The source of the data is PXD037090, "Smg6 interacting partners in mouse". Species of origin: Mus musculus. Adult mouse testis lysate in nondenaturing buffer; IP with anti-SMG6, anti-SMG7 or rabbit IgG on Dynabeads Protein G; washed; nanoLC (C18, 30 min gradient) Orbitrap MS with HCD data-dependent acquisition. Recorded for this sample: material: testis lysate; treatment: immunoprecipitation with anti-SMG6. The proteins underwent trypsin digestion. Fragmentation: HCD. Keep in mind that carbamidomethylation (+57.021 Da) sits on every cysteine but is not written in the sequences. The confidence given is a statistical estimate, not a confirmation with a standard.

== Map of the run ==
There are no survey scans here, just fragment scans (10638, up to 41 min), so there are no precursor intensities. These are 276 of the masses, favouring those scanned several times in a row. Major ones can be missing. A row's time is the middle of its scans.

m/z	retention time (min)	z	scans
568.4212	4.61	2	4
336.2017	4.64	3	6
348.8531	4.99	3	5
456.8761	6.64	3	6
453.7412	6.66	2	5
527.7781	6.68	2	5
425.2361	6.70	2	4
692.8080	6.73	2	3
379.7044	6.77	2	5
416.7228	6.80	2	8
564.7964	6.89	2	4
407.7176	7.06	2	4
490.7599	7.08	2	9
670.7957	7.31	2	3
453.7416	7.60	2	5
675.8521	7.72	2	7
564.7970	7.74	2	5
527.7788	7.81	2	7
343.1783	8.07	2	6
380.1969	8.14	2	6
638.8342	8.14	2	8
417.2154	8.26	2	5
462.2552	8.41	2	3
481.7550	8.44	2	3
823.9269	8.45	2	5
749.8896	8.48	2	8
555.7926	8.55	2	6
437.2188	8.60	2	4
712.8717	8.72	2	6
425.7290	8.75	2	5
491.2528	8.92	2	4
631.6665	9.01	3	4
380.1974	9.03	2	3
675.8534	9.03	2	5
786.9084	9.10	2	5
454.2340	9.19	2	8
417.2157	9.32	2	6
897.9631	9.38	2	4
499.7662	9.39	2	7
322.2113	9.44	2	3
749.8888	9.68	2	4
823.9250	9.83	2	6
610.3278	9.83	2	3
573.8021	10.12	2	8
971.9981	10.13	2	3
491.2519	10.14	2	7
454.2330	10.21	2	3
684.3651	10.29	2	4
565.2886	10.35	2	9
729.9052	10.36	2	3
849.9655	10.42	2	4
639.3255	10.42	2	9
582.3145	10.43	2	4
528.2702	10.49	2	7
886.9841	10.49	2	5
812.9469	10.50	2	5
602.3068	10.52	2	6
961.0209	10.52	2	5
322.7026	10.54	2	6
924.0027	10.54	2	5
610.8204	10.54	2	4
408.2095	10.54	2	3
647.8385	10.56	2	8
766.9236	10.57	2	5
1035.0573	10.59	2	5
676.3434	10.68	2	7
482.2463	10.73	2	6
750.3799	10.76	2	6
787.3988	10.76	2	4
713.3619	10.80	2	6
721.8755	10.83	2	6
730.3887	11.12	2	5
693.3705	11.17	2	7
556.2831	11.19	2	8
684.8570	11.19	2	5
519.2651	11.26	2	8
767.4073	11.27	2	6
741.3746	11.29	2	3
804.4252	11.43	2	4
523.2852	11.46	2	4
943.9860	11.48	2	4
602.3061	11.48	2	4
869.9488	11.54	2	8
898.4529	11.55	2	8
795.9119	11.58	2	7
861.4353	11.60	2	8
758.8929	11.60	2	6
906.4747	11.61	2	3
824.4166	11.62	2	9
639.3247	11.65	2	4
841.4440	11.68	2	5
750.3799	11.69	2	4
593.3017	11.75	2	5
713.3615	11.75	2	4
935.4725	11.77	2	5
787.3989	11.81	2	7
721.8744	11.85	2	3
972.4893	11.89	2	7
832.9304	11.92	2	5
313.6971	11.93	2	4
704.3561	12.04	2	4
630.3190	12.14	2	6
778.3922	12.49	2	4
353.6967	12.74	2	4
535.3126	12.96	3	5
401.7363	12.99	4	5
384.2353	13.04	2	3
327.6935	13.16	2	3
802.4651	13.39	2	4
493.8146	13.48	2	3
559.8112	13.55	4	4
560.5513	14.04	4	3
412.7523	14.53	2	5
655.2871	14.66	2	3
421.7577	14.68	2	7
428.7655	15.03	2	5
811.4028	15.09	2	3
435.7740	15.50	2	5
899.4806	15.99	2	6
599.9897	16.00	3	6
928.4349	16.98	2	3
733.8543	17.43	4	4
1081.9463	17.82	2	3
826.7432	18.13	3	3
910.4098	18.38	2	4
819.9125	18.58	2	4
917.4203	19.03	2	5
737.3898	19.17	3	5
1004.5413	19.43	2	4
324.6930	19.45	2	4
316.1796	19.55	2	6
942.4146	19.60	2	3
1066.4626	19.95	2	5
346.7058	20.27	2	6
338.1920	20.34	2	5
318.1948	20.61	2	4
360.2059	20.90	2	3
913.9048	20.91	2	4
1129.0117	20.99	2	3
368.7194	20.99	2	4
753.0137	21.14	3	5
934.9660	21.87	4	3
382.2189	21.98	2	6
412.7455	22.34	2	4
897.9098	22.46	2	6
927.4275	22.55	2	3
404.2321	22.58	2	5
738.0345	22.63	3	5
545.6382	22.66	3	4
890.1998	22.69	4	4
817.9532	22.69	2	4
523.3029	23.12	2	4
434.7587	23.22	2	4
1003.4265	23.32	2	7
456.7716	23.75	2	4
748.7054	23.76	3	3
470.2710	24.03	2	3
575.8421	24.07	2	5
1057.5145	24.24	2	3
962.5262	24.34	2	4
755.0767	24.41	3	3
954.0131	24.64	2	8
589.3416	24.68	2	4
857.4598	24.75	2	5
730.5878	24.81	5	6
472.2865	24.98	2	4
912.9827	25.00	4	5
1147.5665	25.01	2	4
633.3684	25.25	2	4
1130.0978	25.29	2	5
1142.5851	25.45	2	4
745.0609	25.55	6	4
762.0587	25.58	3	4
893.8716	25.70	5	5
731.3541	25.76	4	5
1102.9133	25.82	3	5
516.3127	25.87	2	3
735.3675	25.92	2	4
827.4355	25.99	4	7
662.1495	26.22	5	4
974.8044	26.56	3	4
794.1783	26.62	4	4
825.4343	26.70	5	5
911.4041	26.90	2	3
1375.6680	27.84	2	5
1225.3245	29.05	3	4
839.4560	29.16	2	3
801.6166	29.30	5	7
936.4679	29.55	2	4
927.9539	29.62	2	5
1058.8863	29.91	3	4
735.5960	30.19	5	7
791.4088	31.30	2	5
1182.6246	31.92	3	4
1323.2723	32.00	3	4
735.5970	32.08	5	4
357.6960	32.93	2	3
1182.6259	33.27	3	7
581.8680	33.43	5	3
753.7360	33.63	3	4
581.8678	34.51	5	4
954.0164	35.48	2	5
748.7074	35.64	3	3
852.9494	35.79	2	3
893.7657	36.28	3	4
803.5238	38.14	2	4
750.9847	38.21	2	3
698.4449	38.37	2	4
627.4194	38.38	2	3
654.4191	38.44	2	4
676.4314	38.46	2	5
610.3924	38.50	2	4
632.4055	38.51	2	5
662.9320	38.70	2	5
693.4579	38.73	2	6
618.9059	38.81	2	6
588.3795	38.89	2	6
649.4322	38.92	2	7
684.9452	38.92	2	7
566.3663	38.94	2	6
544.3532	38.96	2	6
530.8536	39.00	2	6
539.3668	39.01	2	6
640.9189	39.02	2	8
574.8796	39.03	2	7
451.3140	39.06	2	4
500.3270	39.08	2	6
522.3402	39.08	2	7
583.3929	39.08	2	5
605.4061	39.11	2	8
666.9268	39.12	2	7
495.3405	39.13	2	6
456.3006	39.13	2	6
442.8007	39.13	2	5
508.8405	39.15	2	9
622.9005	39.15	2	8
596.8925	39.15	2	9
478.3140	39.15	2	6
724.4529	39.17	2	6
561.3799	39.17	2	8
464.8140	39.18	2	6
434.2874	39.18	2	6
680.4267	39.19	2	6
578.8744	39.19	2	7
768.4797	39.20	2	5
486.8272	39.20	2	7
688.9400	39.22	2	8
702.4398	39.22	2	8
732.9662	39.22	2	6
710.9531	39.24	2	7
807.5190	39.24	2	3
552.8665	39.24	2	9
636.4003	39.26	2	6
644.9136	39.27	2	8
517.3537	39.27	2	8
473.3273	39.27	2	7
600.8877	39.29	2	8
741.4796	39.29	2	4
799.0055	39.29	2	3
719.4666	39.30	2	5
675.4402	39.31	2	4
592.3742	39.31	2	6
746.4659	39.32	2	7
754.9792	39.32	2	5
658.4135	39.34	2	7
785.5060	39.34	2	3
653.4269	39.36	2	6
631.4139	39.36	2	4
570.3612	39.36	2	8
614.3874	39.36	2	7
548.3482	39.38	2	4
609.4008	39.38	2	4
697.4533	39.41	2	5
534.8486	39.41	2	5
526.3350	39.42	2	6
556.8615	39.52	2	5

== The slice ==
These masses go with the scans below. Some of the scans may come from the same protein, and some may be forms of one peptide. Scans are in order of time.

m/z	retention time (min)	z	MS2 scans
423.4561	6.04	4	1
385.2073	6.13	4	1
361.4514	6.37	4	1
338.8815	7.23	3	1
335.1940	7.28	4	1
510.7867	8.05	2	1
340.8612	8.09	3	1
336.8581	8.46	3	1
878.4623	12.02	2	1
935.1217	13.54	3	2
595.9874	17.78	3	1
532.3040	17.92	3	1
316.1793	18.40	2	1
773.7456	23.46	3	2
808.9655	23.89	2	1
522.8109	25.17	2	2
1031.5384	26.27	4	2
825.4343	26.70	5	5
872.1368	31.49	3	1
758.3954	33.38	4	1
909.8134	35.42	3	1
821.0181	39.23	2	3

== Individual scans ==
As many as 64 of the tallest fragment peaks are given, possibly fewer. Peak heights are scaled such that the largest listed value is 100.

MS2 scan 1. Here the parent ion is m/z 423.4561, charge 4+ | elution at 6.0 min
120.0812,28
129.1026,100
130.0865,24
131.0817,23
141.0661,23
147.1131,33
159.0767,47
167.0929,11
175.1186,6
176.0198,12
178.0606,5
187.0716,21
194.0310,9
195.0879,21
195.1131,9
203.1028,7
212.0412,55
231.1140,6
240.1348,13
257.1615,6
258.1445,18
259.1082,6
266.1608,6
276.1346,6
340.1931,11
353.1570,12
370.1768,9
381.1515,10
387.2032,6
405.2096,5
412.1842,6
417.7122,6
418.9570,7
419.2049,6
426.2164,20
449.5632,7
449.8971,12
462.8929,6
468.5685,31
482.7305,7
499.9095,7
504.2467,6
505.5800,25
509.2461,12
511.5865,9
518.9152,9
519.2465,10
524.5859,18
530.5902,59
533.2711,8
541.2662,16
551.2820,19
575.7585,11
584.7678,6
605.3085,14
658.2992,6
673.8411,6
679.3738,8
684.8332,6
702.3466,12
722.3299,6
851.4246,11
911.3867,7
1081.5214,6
Suggested sequence: TGEGHKTEGDKEFQK (99%)
From: Golgi associated RAB2 interactor family member 4 (Garin4, B7XG49)
What each peak is: y1-H2O+ 129.1026; y14+++ 530.5902; b2+ 159.0767; y1+ 147.1131; y12+++ 468.5685; Imm-F 120.0812; y1-NH3+ 130.0865; a2+ 131.0817; b2-H2O+ 141.0661; internal GE 187.0716; internal GH 195.0879; y7++ 426.2164; y4+ 551.2820; y2-NH3+ 258.1445; y9++ 541.2662; y10++ 605.3085; y12++ 702.3466; y11+++ isotope 449.8971; internal GH-CO 167.0929; y7+ 851.4246; y5++ 340.1931; internal GEGH 381.1515; y13+++ 511.5865; y4-H2O+ 533.2711; y5+ 679.3738; y11+++ 449.5632; precursor-H2O++++ 418.9570; y2-H2O+ 257.1615; internal FQ 276.1346; internal HK 266.1608; y9+ 1081.5214; y11++ 673.8411; b8-NH3++ 412.1842; precursor-NH3++++ 419.2049; y3-NH3+ 405.2096

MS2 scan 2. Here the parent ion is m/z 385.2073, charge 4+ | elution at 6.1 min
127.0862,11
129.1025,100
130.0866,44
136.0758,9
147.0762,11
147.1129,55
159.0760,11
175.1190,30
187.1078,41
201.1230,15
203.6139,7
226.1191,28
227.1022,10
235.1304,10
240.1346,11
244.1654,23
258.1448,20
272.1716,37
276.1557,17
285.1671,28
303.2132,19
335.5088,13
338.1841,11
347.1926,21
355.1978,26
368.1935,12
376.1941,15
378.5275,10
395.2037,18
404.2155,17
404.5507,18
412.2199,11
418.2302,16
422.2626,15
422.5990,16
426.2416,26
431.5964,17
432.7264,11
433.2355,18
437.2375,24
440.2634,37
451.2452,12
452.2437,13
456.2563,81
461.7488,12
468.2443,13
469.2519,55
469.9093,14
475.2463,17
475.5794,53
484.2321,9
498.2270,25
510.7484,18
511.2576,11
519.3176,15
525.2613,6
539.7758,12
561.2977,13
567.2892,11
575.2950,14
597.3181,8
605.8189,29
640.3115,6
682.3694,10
Suggested sequence: IDVHRKENAGAAEK (98%)
From: Insulin-like growth factor 2 mRNA-binding protein 1 (Igf2bp1, O88477)
What each peak is: y1-H2O+ 129.1025; y1+ 147.1129; y13+++ 475.5794; y1-NH3+ 130.0866; y11++ 605.8189; y12+++ 437.2375; y3+ 347.1926; y2-H2O+ 258.1448; y11+++ isotope 404.5507; y2+ 276.1557; y11+++ 404.2155; y5+ 475.2463; y4+ 418.2302; a2+ 201.1230; internal HRK 422.2626

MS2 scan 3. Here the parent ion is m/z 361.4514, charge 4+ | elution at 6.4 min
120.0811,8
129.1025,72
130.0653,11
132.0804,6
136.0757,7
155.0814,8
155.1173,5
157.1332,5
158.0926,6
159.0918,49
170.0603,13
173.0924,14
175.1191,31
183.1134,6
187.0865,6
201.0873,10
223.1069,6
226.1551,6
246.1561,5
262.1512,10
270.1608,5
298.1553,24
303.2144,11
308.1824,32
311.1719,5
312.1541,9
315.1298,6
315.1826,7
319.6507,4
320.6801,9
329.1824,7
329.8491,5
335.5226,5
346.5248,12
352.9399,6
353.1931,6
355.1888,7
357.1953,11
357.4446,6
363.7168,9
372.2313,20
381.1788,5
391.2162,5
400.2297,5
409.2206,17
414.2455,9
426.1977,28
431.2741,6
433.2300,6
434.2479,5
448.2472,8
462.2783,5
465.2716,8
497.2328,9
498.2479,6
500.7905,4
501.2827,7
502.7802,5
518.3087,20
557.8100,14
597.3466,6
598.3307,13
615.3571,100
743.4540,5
Suggested sequence: KAENAWKPSQKR (99%)
From: Eukaryotic translation initiation factor 4 gamma 3 (Eif4g3, Q80XI3)
What each peak is: y5+ 615.3571; Imm-W 159.0918; y5++ 308.1824; y1+ 175.1191; b4-NH3+ 426.1977; y6++ 372.2313; y4+ 518.3087; internal AE-CO 173.0924; y9++ 557.8100; y5-NH3+ 598.3307; y2+ 303.2144; precursor-NH3++++ 357.1953; internal AE 201.0873; b5-NH3+ 497.2328; b3-NH3+ 312.1541; y6-NH3++ 363.7168; y3-NH3+ 414.2455; y7++ 465.2716; internal WK 315.1826; y4-NH3+ 501.2827; b3+ 329.1824; precursor-NH3++++ isotope 357.4446; b2-NH3+ 183.1134; y3+ 431.2741; internal AEN 315.1298; y1-NH3+ 158.0926; internal KP 226.1551; y5-H2O+ 597.3466; b9-NH3++ 498.2479; y6+ 743.4540; b3-H2O+ 311.1719; y8++ 500.7905

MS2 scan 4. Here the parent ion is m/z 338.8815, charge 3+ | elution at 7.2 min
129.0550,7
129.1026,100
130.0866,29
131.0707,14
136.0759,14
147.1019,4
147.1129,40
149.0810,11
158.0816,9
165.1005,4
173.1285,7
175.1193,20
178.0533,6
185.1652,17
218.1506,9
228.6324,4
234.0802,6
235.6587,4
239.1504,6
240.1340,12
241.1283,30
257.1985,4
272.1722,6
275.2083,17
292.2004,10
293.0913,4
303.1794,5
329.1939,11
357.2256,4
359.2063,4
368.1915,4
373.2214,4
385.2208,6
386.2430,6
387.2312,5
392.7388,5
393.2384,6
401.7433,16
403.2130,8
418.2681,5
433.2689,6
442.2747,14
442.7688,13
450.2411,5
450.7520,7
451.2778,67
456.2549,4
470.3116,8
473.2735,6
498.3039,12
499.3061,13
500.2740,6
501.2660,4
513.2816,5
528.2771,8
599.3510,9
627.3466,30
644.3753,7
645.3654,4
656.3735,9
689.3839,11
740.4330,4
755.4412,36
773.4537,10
Suggested sequence: LVRELEKK (99%)
From: Small ribosomal subunit protein eS7 (Rps7, P62082)
What each peak is: y1-H2O+ 129.1026; y7++ 451.2778; y1+ 147.1129; y1-NH3+ 130.0866; a2+ 185.1652; y2+ 275.2083; y6++ 401.7433; y7-H2O++ 442.2747; y7-NH3++ 442.7688; b4+ 498.3039; internal RELE 528.2771; a4+ 470.3116; internal ELEK 500.2740; internal VRE 385.2208; y3-H2O+ 386.2430; y6-H2O++ 392.7388; y2-H2O+ 257.1985; b6+ 740.4330

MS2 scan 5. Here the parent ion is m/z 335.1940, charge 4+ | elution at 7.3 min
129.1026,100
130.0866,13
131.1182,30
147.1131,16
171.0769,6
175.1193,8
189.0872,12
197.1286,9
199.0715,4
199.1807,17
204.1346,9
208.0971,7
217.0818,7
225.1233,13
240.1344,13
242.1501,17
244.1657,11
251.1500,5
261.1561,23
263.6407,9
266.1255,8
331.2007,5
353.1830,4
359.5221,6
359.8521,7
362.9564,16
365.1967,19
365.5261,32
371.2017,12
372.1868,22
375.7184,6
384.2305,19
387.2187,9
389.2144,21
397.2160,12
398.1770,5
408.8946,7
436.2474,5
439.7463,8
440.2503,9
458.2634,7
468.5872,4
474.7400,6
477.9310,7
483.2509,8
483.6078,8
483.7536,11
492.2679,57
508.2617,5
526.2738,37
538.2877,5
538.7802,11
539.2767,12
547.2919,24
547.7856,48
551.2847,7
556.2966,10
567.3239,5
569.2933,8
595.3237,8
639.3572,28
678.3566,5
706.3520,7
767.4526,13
Suggested sequence: ILQSEKIHQGGK (99%)
From: Piwi-like protein 1 (Piwil1, Q9JMB7)
What each peak is: y1-H2O+ 129.1026; y9++ 492.2679; y10-NH3++ 547.7856; y5+ 526.2738; y6+ 639.3572; y10-H2O++ 547.2919; y3+ 261.1561; y4-NH3+ 372.1868; y4+ 389.2144; y7++ 384.2305; internal LQ 242.1501; a2+ 199.1807; y1+ 147.1131; y1-NH3+ 130.0866; y7+ 767.4526; y10+++ 371.2017; internal SE-CO 189.0872; y9-NH3++ 483.7536; y10++ 556.2966; y5++ 263.6407; y2+ 204.1346; internal HQ 266.1255; y8-H2O++ 439.7463; y11+++ 408.8946; internal SE 217.0818; internal SEKI 458.2634; y7-NH3++ 375.7184; internal IH 251.1500; internal SE-H2O 199.0715

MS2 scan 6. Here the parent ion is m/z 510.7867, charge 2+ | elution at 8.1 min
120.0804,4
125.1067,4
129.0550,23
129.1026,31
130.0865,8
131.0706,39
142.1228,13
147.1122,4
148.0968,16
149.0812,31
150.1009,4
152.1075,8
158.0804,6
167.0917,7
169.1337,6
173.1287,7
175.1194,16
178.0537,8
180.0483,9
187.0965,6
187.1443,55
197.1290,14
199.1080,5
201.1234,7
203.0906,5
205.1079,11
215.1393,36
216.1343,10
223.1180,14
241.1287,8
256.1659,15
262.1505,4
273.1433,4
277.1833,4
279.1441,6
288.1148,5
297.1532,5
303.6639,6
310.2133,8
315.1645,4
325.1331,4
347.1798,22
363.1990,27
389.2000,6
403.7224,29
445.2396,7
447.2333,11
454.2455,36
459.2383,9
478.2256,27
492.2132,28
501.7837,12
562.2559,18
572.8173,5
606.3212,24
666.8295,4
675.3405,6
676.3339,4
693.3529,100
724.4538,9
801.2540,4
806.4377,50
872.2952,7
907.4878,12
Suggested sequence: LTISKDTSR (99%)
From: Immunoglobulin heavy variable V8-12 (Ighv8-12, A0A0G2JDE1)
What each peak is: y6+ 693.3529; a2+ 187.1443; y7+ 806.4377; y8++ 454.2455; b2+ 215.1393; y7++ 403.7224; y3+ 363.1990; y4+ 478.2256; y5+ 606.3212; y6++ 347.1798; y1+ 175.1194; b2-H2O+ 197.1290; precursor-H2O++ 501.7837; y8+ 907.4878; internal SK 216.1343; b3-H2O+ 310.2133; internal IS 201.1234; y8-H2O++ 445.2396; internal IS-CO 173.1287; y6-H2O+ 675.3405; y5++ 303.6639; y2+ 262.1505

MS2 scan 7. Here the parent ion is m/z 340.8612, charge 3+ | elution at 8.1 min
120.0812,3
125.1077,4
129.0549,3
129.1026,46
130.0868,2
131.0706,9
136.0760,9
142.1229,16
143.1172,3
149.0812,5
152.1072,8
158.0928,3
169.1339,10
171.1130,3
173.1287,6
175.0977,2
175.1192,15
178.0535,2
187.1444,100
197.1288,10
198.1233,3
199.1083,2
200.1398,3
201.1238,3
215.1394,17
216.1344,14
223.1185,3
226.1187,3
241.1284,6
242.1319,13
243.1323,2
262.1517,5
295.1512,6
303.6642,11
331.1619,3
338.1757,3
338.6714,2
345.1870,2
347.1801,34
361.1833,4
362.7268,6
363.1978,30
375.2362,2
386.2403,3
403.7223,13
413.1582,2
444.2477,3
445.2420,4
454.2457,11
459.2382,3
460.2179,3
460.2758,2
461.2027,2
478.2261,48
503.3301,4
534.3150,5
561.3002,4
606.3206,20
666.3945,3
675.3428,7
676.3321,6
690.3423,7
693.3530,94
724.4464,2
The same neutral mass as scan 6, in a different charge state and at about the same time. Shared peaks include scan 6's y3+, y4+, y5+, y5++, y6+, y6++, y7++ and y8++.
Suggested sequence: LTISKDTSR (99%)
From: Immunoglobulin heavy variable V8-12 (Ighv8-12, A0A0G2JDE1)
What each peak is: a2+ 187.1444; y6+ 693.3530; y4+ 478.2261; y6++ 347.1801; y3+ 363.1978; y5+ 606.3206; b2+ 215.1394; y1+ 175.1192; internal SK 216.1344; y7++ 403.7223; y8++ 454.2457; y5++ 303.6642; b2-H2O+ 197.1288; y6-H2O+ 675.3428; y6-NH3+ 676.3321; internal IS-CO 173.1287; y5-NH3++ 295.1512; y2+ 262.1517; y8-H2O++ 445.2420; internal IS 201.1238; y6-H2O++ 338.1757; internal SK-H2O 198.1233; internal ISKD 444.2477; y1-NH3+ 158.0928; y4-H2O+ 460.2179; internal SKD 331.1619; y3-H2O+ 345.1870; y4-NH3+ 461.2027

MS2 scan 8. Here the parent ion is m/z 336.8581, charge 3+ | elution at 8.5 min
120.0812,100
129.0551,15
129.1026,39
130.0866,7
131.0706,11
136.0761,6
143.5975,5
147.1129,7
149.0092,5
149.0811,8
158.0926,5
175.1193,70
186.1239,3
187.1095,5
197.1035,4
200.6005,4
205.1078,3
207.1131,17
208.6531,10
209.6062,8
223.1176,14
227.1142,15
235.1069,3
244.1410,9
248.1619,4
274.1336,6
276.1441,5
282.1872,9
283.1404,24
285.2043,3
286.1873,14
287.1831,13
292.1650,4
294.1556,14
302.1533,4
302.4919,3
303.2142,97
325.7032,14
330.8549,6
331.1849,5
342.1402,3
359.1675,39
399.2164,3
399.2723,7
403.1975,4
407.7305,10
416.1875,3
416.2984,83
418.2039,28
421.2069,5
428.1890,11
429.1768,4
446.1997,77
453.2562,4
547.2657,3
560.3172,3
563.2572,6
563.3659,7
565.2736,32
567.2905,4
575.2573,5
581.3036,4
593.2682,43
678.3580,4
Suggested sequence: SRDSFLKR (99%)
From: Large ribosomal subunit protein eL21 (Rpl21, O09167)
What each peak is: Imm-F 120.0812; y2+ 303.2142; y3+ 416.2984; b4+ 446.1997; y1+ 175.1193; b5+ 593.2682; b3+ 359.1675; a5+ 565.2736; a4+ 418.2039; internal SF-CO 207.1131; b2-NH3+ 227.1142; y2-NH3+ 286.1873; y5++ 325.7032; b4-H2O+ 428.1890; y3++ 208.6531; b2+ 244.1410; y4++ 282.1872; y4+ 563.3659; y3-NH3+ 399.2723; precursor-H2O+++ 330.8549; precursor-NH3+++ 331.1849; b5-H2O+ 575.2573; y1-NH3+ 158.0926; y2-NH3++ 143.5975; b4-NH3+ 429.1768; b3-NH3+ 342.1402; y2-H2O+ 285.2043; internal SF 235.1069

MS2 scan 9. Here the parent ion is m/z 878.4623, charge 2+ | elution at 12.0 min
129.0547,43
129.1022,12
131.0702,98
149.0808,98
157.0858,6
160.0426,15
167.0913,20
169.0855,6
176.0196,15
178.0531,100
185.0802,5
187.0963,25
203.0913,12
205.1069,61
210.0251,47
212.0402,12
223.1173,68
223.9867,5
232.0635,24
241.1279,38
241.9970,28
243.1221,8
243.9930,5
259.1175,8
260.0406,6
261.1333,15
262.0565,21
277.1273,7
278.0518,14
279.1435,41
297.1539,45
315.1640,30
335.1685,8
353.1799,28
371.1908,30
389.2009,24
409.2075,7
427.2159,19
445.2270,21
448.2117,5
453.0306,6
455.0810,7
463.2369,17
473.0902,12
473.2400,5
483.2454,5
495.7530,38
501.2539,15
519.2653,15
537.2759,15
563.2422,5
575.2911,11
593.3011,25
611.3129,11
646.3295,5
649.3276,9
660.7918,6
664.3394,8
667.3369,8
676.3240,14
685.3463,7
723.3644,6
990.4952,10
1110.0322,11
Suggested sequence: unidentified

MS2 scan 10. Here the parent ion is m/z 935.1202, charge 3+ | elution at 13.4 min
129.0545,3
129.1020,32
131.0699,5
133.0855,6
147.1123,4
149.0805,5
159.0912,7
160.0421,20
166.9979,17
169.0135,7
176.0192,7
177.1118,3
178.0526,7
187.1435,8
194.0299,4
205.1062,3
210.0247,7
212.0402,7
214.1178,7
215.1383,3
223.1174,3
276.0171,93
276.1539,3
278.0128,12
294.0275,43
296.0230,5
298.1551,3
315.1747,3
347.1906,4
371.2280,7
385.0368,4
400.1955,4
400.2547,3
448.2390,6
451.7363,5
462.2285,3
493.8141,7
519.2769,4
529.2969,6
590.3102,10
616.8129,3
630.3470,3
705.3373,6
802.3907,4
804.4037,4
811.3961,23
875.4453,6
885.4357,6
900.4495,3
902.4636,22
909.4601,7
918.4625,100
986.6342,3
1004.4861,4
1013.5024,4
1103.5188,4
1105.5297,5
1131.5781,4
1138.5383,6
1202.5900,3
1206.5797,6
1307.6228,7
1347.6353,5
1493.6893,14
Suggested sequence: VNWKADGNSVTQGVDTTQPSKQSNNK (90%)
What each peak is: y1-H2O+ 129.1020; y8+ 902.4636; Imm-W 159.0912; b2+ 214.1178; b23-NH3++ 1206.5797; y22++ 1138.5383; y12+ 1347.6353; y8++ 451.7363; y10+ 1131.5781; y1+ 147.1123; b3+ 400.1955; y9-NH3+ 1013.5024; y4+ 462.2285; y11++ 616.8129; y23++ 1202.5900

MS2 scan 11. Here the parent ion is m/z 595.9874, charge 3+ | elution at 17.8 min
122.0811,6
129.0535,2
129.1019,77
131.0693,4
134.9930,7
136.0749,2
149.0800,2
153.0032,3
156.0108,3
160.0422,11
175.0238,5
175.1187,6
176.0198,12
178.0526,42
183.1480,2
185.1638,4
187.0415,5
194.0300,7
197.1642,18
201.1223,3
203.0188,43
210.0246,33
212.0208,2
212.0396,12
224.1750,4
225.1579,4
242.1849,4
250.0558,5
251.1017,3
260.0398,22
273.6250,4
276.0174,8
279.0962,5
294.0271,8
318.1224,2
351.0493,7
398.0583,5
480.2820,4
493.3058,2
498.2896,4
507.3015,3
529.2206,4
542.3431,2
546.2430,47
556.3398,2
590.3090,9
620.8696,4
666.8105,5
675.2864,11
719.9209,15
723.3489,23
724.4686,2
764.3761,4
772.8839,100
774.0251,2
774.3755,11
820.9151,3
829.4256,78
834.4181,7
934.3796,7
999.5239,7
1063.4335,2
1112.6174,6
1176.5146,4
Suggested sequence: KIVLRLECVEPNCR (99%)
From: Large ribosomal subunit protein eL42 (Rpl36a, P83882)
What each peak is: y12++ 772.8839; y13++ 829.4256; y4+ 546.2430; y11++ 723.3489; y5+ 675.2864; precursor-NH3+++ 590.3090; y7+ 934.3796; y1+ 175.1187; y10++ 666.8105; y4-NH3+ 529.2206; b2-NH3+ 225.1579; y9+ 1176.5146; b2-H2O+ 224.1750; b2+ 242.1849; y4++ 273.6250; y12-NH3++ 764.3761; b8-NH3++ 498.2896; y13-NH3++ 820.9151; y8+ 1063.4335; b9++ 556.3398; y2-NH3+ 318.1224

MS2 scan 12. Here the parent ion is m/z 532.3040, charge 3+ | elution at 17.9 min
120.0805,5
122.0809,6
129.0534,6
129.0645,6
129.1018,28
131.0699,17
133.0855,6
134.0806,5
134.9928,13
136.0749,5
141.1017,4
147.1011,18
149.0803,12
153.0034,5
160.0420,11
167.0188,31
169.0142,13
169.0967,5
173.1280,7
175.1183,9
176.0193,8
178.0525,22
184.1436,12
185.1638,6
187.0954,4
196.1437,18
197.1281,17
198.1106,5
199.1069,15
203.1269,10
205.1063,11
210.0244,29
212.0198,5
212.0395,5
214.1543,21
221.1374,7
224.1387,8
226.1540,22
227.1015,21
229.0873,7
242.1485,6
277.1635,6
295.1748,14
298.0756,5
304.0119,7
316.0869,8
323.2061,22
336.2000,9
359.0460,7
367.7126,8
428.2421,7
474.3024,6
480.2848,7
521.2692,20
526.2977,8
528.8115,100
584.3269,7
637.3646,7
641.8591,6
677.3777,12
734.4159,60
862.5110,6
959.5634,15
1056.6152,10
Suggested sequence: QIAPEPPKPYSLVR (99%)
From: Serine/arginine repetitive matrix protein 2 (Srrm2, Q8BTI8)
What each peak is: y9++ 528.8115; y6+ 734.4159; internal PK 226.1540; internal PPK 323.2061; internal PE 227.1015; a2+ 214.1543; b5-H2O+ 521.2692; internal PE-CO 199.1069; y8+ 959.5634; b3-H2O+ 295.1748; y12++ 677.3777; y9+ 1056.6152; y1+ 175.1183; precursor-H2O+++ 526.2977; y6++ 367.7126; b2-H2O+ 224.1387; y8++ 480.2848; y10-H2O++ 584.3269; y11+++ 428.2421; y5+ 637.3646; b2+ 242.1485; y4+ 474.3024; y11++ 641.8591; y7+ 862.5110; internal AP 169.0967; Imm-Y 136.0749; internal AP-CO 141.1017

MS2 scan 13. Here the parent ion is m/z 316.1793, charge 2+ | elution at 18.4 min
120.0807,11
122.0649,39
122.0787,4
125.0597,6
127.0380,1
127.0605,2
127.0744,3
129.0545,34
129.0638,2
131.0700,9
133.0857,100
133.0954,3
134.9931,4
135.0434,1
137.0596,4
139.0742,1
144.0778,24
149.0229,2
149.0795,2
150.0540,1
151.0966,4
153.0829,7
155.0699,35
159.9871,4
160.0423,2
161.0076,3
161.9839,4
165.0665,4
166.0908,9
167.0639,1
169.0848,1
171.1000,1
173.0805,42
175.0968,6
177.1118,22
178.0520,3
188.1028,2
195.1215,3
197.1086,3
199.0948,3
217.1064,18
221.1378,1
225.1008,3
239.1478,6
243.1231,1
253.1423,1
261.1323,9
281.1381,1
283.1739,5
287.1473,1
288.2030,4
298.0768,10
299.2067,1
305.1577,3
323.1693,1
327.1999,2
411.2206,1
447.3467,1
Suggested sequence: unknown

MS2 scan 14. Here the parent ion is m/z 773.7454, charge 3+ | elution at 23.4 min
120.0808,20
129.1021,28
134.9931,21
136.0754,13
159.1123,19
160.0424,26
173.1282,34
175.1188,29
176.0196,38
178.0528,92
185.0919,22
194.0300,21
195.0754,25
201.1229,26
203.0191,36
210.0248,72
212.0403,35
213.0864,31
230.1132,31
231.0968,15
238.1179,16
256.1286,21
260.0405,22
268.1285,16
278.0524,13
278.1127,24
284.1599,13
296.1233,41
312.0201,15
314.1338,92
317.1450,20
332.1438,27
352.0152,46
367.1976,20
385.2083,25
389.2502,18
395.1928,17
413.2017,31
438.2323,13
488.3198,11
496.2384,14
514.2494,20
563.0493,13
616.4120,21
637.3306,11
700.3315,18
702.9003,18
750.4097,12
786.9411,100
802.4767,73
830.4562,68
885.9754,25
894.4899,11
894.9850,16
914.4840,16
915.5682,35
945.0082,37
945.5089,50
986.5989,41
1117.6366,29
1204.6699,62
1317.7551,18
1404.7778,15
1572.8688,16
Suggested sequence: ETTVTQSPASLSMAIGEKVTIR (99%)
From: Immunoglobulin kappa variable 17-121 (Igkv17-121, A0A0G2JFA8)
What each peak is: y15++ 786.9411; b3-H2O+ 314.1338; y7+ 802.4767; y16++ 830.4562; y11+ 1204.6699; y18++ isotope 945.5089; y9+ 986.5989; y18++ 945.0082; y8+ 915.5682; internal TV-CO 173.1282; internal TQ 230.1132; b2-H2O+ 213.0864; b4-H2O+ 413.2017; y10+ 1117.6366; y1+ 175.1188; b3+ 332.1438; internal TV 201.1229; y17-NH3++ 885.9754; internal SP 185.0919; y5+ 616.4120; internal SPA 256.1286; b5-H2O+ 514.2494; internal TQS 317.1450; y12+ 1317.7551; y3+ 389.2502; y13++ 702.9003; y15+ 1572.8688; internal SPA-H2O 238.1179; y17++ isotope 894.9850; y13+ 1404.7778; b2+ 231.0968; y4+ 488.3198; y17++ 894.4899

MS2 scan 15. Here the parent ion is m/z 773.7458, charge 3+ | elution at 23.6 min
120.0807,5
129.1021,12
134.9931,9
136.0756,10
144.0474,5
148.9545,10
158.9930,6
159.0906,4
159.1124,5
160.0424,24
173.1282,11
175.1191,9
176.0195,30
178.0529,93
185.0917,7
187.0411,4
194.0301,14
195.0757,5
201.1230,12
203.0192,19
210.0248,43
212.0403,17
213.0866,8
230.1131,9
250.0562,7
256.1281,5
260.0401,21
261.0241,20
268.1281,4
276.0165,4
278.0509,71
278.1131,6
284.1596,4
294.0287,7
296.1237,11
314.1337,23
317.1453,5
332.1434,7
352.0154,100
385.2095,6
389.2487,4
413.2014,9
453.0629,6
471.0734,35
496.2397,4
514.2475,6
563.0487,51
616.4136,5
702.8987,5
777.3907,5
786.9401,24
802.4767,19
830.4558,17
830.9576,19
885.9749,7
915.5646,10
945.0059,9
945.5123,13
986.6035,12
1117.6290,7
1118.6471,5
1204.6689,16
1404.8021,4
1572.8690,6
The same precursor as scan 14 and at about the same time. Recurring here: that scan's y10+, y11+, y13+, y13++, y15+, y15++, y16++ and y18++.
Suggested sequence: ETTVTQSPASLSMAIGEKVTIR (99%)
From: Immunoglobulin kappa variable 17-121 (Igkv17-121, A0A0G2JFA8)
What each peak is: y15++ 786.9401; b3-H2O+ 314.1337; y7+ 802.4767; y16++ isotope 830.9576; y16++ 830.4558; y11+ 1204.6689; y18++ isotope 945.5123; y9+ 986.6035; y8+ 915.5646; b4-H2O+ 413.2014; y18++ 945.0059; y1+ 175.1191; b2-H2O+ 213.0866; y10+ 1117.6290; y17-NH3++ 885.9749; b3+ 332.1434; y15+ 1572.8690; b5-H2O+ 514.2475; y5+ 616.4136; internal SPA 256.1281; internal TQS 317.1453; y13++ 702.8987; y3+ 389.2487; y13+ 1404.8021

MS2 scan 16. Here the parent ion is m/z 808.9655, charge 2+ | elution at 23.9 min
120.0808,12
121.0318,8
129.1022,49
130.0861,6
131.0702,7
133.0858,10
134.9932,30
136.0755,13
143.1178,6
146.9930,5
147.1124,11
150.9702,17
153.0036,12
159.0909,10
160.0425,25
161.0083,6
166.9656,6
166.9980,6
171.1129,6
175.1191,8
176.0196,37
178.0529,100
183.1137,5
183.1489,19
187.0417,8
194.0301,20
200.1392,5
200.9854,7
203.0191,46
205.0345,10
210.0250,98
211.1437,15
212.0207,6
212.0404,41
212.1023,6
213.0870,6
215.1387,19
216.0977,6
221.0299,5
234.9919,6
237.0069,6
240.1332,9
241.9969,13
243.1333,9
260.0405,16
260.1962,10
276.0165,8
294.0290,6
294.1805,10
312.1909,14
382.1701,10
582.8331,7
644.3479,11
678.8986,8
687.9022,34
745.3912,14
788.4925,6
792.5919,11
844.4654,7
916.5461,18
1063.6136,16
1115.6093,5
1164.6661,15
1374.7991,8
Suggested sequence: EIPLTFGAGTKLEIK (80%); alternatively ELPLTFGAGTKLELK (20%)
The I/L forms fit the peaks equally well.
From: Kappa light chain variable region (Igk, Q5F2I7)
What each peak is (top candidate): y1-H2O+ 129.1022; y13++ 687.9022; a2+ 215.1387; y9+ 916.5461; y10+ 1063.6136; y11+ 1164.6661; a3+ 312.1909; Imm-F 120.0808; y1+ 147.1124; y2+ 260.1962; b2+ 243.1333; y13-H2O++ 678.8986; y13+ 1374.7991; y11++ 582.8331; y7+ 788.4925; y1-NH3+ 130.0861; b11+ 1115.6093

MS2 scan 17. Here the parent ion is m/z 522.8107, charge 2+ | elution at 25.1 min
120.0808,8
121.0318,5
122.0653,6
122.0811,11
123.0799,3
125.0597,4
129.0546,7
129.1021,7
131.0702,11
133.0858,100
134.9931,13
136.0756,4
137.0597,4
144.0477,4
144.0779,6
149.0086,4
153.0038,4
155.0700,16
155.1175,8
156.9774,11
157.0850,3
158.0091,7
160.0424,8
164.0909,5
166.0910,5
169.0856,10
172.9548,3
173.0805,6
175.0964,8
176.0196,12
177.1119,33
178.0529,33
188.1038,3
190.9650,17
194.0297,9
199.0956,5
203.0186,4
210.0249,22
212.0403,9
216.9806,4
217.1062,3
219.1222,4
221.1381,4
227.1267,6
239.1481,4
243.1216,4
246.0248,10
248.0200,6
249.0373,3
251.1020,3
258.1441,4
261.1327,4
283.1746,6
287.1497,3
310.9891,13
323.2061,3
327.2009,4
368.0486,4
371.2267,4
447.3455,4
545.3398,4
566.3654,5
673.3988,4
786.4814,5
Suggested sequence: not identified

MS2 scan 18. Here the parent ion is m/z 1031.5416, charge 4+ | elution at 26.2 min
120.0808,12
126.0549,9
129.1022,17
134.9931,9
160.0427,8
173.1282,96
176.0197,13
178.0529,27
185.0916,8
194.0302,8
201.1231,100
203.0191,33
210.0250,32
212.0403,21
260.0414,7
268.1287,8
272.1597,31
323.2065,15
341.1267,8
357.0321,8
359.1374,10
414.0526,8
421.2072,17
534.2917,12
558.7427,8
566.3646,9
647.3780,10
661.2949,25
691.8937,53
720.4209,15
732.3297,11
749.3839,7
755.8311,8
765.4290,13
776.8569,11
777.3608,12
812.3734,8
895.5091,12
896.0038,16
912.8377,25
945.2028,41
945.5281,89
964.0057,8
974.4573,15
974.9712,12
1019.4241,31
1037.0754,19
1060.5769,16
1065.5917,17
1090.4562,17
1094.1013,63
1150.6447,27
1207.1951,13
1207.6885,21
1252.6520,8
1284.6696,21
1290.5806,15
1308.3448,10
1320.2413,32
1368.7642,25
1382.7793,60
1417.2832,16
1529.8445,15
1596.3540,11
Suggested sequence: TVAPSTCSKPTCPPPELLGGPSVFIFPPKPKDTLMISR (90%)
What each peak is: b2+ 201.1231; a2+ 173.1282; y8-H2O+ 945.5281; y20++ 1094.1013; y12+ 1382.7793; y12++ 691.8937; y26+++ 945.2028; y24++ 1320.2413; b3+ 272.1597; y21++ 1150.6447; internal PSTCSK 661.2949; y25+++ 912.8377; y25++ 1368.7642; y22++ isotope 1207.6885; y35+++ 1284.6696; y18++ 1037.0754; y19++ 1065.5917; internal PPPE 421.2072; y9+ 1060.5769; y15++ isotope 896.0038; y26++ 1417.2832; b12+ 1290.5806; y13+ 1529.8445; internal PPK 323.2065; y13++ 765.4290; y22++ 1207.1951; y15++ 895.5091; Imm-F 120.0808; internal PPPEL 534.2917; y29++ 1596.3540; internal PPPELL 647.3780; internal PTC 359.1374; y36+++ 1308.3448; internal PTC-H2O 341.1267; internal PS 185.0916

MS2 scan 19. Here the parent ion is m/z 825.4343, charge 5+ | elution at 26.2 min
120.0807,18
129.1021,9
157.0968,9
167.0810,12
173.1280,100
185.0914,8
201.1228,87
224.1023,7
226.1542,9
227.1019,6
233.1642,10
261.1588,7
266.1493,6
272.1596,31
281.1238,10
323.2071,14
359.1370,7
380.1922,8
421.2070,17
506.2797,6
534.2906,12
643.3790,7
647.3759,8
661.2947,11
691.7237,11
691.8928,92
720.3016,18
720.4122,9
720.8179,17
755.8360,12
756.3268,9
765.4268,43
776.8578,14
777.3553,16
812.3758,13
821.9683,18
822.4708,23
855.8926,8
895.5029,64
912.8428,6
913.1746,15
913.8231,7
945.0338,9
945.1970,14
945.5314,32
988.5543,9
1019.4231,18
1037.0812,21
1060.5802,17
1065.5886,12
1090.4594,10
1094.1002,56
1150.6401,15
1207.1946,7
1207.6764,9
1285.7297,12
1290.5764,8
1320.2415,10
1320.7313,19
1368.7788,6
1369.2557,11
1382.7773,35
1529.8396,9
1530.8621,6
Same neutral mass as scan 18, at another charge and at about the same time. The peaks in common include that scan's y18++, y19++, y20++, y21++, y22++, y24++, y25+++ and y26+++.
Suggested sequence: TVAPSTCSKPTCPPPELLGGPSVFIFPPKPKDTLMISR (99%)
What each peak is: a2+ 173.1280; y12++ 691.8928; b2+ 201.1228; y15++ 895.5029; y20++ 1094.1002; y13++ 765.4268; y12+ 1382.7773; y26+++ isotope 945.5314; b3+ 272.1596; y14++ isotope 822.4708; y18++ 1037.0812; y14++ 821.9683; Imm-F 120.0807; internal PPPE 421.2070; y9+ 1060.5802; y25+++ isotope 913.1746; y21++ 1150.6401; y26+++ 945.1970; internal PPK 323.2071; y19++ 1065.5886; internal PPPEL 534.2906; y11+ 1285.7297; internal PS-H2O 167.0810; y18+++ 691.7237; internal PSTCSK 661.2947; y24++ 1320.2415; internal FI-CO 233.1642; internal PS-CO 157.0968; y17++ 988.5543; y13+ 1529.8396; y16++ 945.0338; y6+ 720.4122; internal KP 226.1542; b16++ 855.8926; b12+ 1290.5764; internal PS 185.0914; internal PPPELL 647.3759; internal FI 261.1588; y22++ 1207.1946; internal PTC 359.1370; y4+ 506.2797; y25+++ 912.8428; internal PE 227.1019

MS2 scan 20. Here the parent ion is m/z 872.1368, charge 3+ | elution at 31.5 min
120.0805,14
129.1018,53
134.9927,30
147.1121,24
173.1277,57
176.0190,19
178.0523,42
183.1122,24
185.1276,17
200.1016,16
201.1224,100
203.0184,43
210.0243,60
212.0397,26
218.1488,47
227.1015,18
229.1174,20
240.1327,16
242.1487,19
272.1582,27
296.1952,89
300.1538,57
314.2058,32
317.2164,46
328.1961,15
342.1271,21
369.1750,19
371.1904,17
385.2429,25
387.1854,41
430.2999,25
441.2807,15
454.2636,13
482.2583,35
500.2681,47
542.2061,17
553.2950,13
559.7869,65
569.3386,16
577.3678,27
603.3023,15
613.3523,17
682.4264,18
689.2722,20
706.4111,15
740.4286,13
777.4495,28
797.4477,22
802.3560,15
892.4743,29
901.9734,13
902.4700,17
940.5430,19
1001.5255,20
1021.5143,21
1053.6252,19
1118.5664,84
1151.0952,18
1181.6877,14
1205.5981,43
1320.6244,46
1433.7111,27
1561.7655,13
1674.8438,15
Suggested sequence: ISLADIAQKLQLDSPEDAEFIVAK (99%)
From: 26S proteasome non-ATPase regulatory subunit 3 (Psmd3, P14685)
What each peak is: b2+ 201.1224; b3-H2O+ 296.1952; y10+ 1118.5664; y10++ 559.7869; a2+ 173.1277; internal LAD 300.1538; y1-H2O+ 129.1018; y2+ 218.1488; b5+ 500.2681; y12+ 1320.6244; y3+ 317.2164; y11+ 1205.5981; internal SLAD 387.1854; b5-H2O+ 482.2583; b3+ 314.2058; y8+ 892.4743; y7+ 777.4495; internal SLA 272.1582; y5+ 577.3678; y13+ 1433.7111; y4+ 430.2999; b4+ 385.2429; b2-H2O+ 183.1122; y1+ 147.1121; b15++ 797.4477; y9+ 1021.5143; internal PED 342.1271; internal PEDAEF 689.2722; internal DI 229.1174; y18++ 1001.5255; internal LQ 242.1487; b10+ 1053.6252; b9+ 940.5430; y21++ 1151.0952; internal PE 227.1015; b6+ 613.3523; internal PEDAE 542.2061; y16++ isotope 902.4700; internal LA 185.1276; internal ADIA 371.1904; internal AQ 200.1016; internal IAQK 441.2807; y15+ 1674.8438; y11++ 603.3023; y6+ 706.4111; internal AQK 328.1961; Imm-F 120.0805; b11+ 1181.6877; y14+ 1561.7655; y16++ 901.9734

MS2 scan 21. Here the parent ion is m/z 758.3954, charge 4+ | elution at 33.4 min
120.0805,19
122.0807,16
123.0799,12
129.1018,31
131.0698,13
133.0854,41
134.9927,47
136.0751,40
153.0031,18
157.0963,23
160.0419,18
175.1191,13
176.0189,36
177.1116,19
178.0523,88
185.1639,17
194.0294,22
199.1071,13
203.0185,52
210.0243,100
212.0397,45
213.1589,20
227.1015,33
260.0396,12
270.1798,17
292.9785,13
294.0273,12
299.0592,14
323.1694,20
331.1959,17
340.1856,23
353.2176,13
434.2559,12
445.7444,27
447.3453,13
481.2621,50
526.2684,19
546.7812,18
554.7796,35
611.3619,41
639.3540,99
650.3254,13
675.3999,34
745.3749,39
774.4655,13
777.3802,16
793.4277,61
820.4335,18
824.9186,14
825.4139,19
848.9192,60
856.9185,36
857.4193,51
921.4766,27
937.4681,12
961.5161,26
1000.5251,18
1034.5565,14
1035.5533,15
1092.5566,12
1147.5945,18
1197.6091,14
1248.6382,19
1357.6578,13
Suggested sequence: RGPGGTLPGPAM[+15.9949]LIPELCYLTGLTDKMR (98%)
From: Piwi-like protein 1 (Piwil1, Q9JMB7)
What each peak is: b7+ 639.3540; b9+ 793.4277; y14++ 848.9192; b11++ 481.2621; a7+ 611.3619; Imm-Y 136.0751; b12++ 554.7796; y8+ 921.4766; b10++ 445.7444; b11+ 961.5161; internal IPE 340.1856; internal PGPA 323.1694; b6+ 526.2684; y7+ 820.4335; y9+ isotope 1035.5533; y9+ 1034.5565; y1+ 175.1191; y11+ 1357.6578; y5+ 650.3254; y3+ 434.2559

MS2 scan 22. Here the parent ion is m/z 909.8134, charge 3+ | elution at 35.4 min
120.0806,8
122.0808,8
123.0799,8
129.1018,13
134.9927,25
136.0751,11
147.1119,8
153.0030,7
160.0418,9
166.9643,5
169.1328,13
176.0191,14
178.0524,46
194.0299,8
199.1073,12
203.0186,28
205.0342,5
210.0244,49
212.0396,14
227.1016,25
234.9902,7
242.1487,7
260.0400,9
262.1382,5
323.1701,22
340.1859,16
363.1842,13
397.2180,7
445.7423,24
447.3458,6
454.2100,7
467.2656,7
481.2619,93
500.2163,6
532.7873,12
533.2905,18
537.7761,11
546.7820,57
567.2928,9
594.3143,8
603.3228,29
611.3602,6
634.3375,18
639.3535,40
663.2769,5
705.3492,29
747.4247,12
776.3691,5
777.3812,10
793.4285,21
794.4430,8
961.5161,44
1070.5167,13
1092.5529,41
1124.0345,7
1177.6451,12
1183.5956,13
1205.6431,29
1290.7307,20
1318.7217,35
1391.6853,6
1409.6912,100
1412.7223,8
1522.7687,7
Against scan 21, this peptide measures about 303.13 Da lighter. Recurring here: that scan's b7+, b9+, b10++, b11+ and b11++.
Suggested sequence: RGPGGTLPGPAMLIPELCYLTGLTDK (99%)
From: Piwi-like protein 1 (Piwil1, Q9JMB7)
What each peak is: y12+ 1409.6912; b11++ 481.2619; b12++ 546.7820; b11+ 961.5161; b12+ 1092.5529; b7+ 639.3535; b14+ 1318.7217; b13++ 603.3228; y12++ 705.3492; b13+ 1205.6431; internal PE 227.1016; b10++ 445.7423; internal PGPA 323.1701; b9+ 793.4285; a14+ 1290.7307; y5+ 533.2905; y6+ 634.3375; internal IPE 340.1859; y1-H2O+ 129.1018; y3+ 363.1842; y9+ 1070.5167; y10+ 1183.5956; internal PE-CO 199.1073; y7+ 747.4247; a13+ 1177.6451; Imm-Y 136.0751; b12-H2O++ 537.7761; internal PGPAML 567.2928; b13-H2O++ 594.3143; y1+ 147.1119; y13+ 1522.7687; b9++ 397.2180; internal PGPAM 454.2100; internal PELC 500.2163; a7+ 611.3602; y12-H2O+ 1391.6853; y2+ 262.1382; internal PELCY 663.2769

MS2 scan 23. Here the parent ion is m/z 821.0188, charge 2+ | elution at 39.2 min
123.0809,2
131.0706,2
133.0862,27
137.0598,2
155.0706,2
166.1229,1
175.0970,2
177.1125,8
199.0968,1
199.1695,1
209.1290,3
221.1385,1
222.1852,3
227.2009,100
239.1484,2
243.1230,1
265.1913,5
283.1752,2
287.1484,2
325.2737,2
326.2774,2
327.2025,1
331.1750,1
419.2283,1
Suggested sequence: unknown

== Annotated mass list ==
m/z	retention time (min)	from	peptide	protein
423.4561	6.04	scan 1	TGEGHKTEGDKEFQK	Garin4
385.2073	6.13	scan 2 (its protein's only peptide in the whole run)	IDVHRKENAGAAEK	Igf2bp1 (rests on one peptide)
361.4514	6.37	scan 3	KAENAWKPSQKR	Eif4g3
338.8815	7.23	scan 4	LVRELEKK	Rps7
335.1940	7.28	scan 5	ILQSEKIHQGGK	Piwil1
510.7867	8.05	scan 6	LTISKDTSR	Ighv8-12
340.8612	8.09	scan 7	LTISKDTSR	Ighv8-12
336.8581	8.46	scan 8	SRDSFLKR	Rpl21
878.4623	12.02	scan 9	unlabelled	-
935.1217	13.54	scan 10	VNWKADGNSVTQGVDTTQPSKQSNNK	-
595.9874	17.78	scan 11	KIVLRLECVEPNCR	Rpl36a
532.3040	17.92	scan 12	QIAPEPPKPYSLVR	Srrm2
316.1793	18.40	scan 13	unlabelled	-
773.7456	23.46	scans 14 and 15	ETTVTQSPASLSMAIGEKVTIR	Igkv17-121
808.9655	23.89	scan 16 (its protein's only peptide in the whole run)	EIPLTFGAGTKLEIK (I or L uncertain)	Igk (rests on one peptide)
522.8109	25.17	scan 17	likely a PEG-type polymer or detergent, in a series 44.026 Da apart in neutral mass	-
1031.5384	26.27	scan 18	TVAPSTCSKPTCPPPELLGGPSVFIFPPKPKDTLMISR	-
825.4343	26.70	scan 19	TVAPSTCSKPTCPPPELLGGPSVFIFPPKPKDTLMISR	-
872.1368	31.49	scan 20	ISLADIAQKLQLDSPEDAEFIVAK	Psmd3
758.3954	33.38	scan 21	RGPGGTLPGPAM[+15.9949]LIPELCYLTGLTDKMR	Piwil1
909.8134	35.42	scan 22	RGPGGTLPGPAMLIPELCYLTGLTDK	Piwil1
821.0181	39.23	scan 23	likely a PEG-type polymer or detergent, in a series 44.026 Da apart in neutral mass	-

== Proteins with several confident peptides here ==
- Scans 5, 21 and 22: 3 peptides of Piwi-like protein 1 (Piwil1, Q9JMB7). These scans cover residues 371-398 and 457-468 of its 862 residues.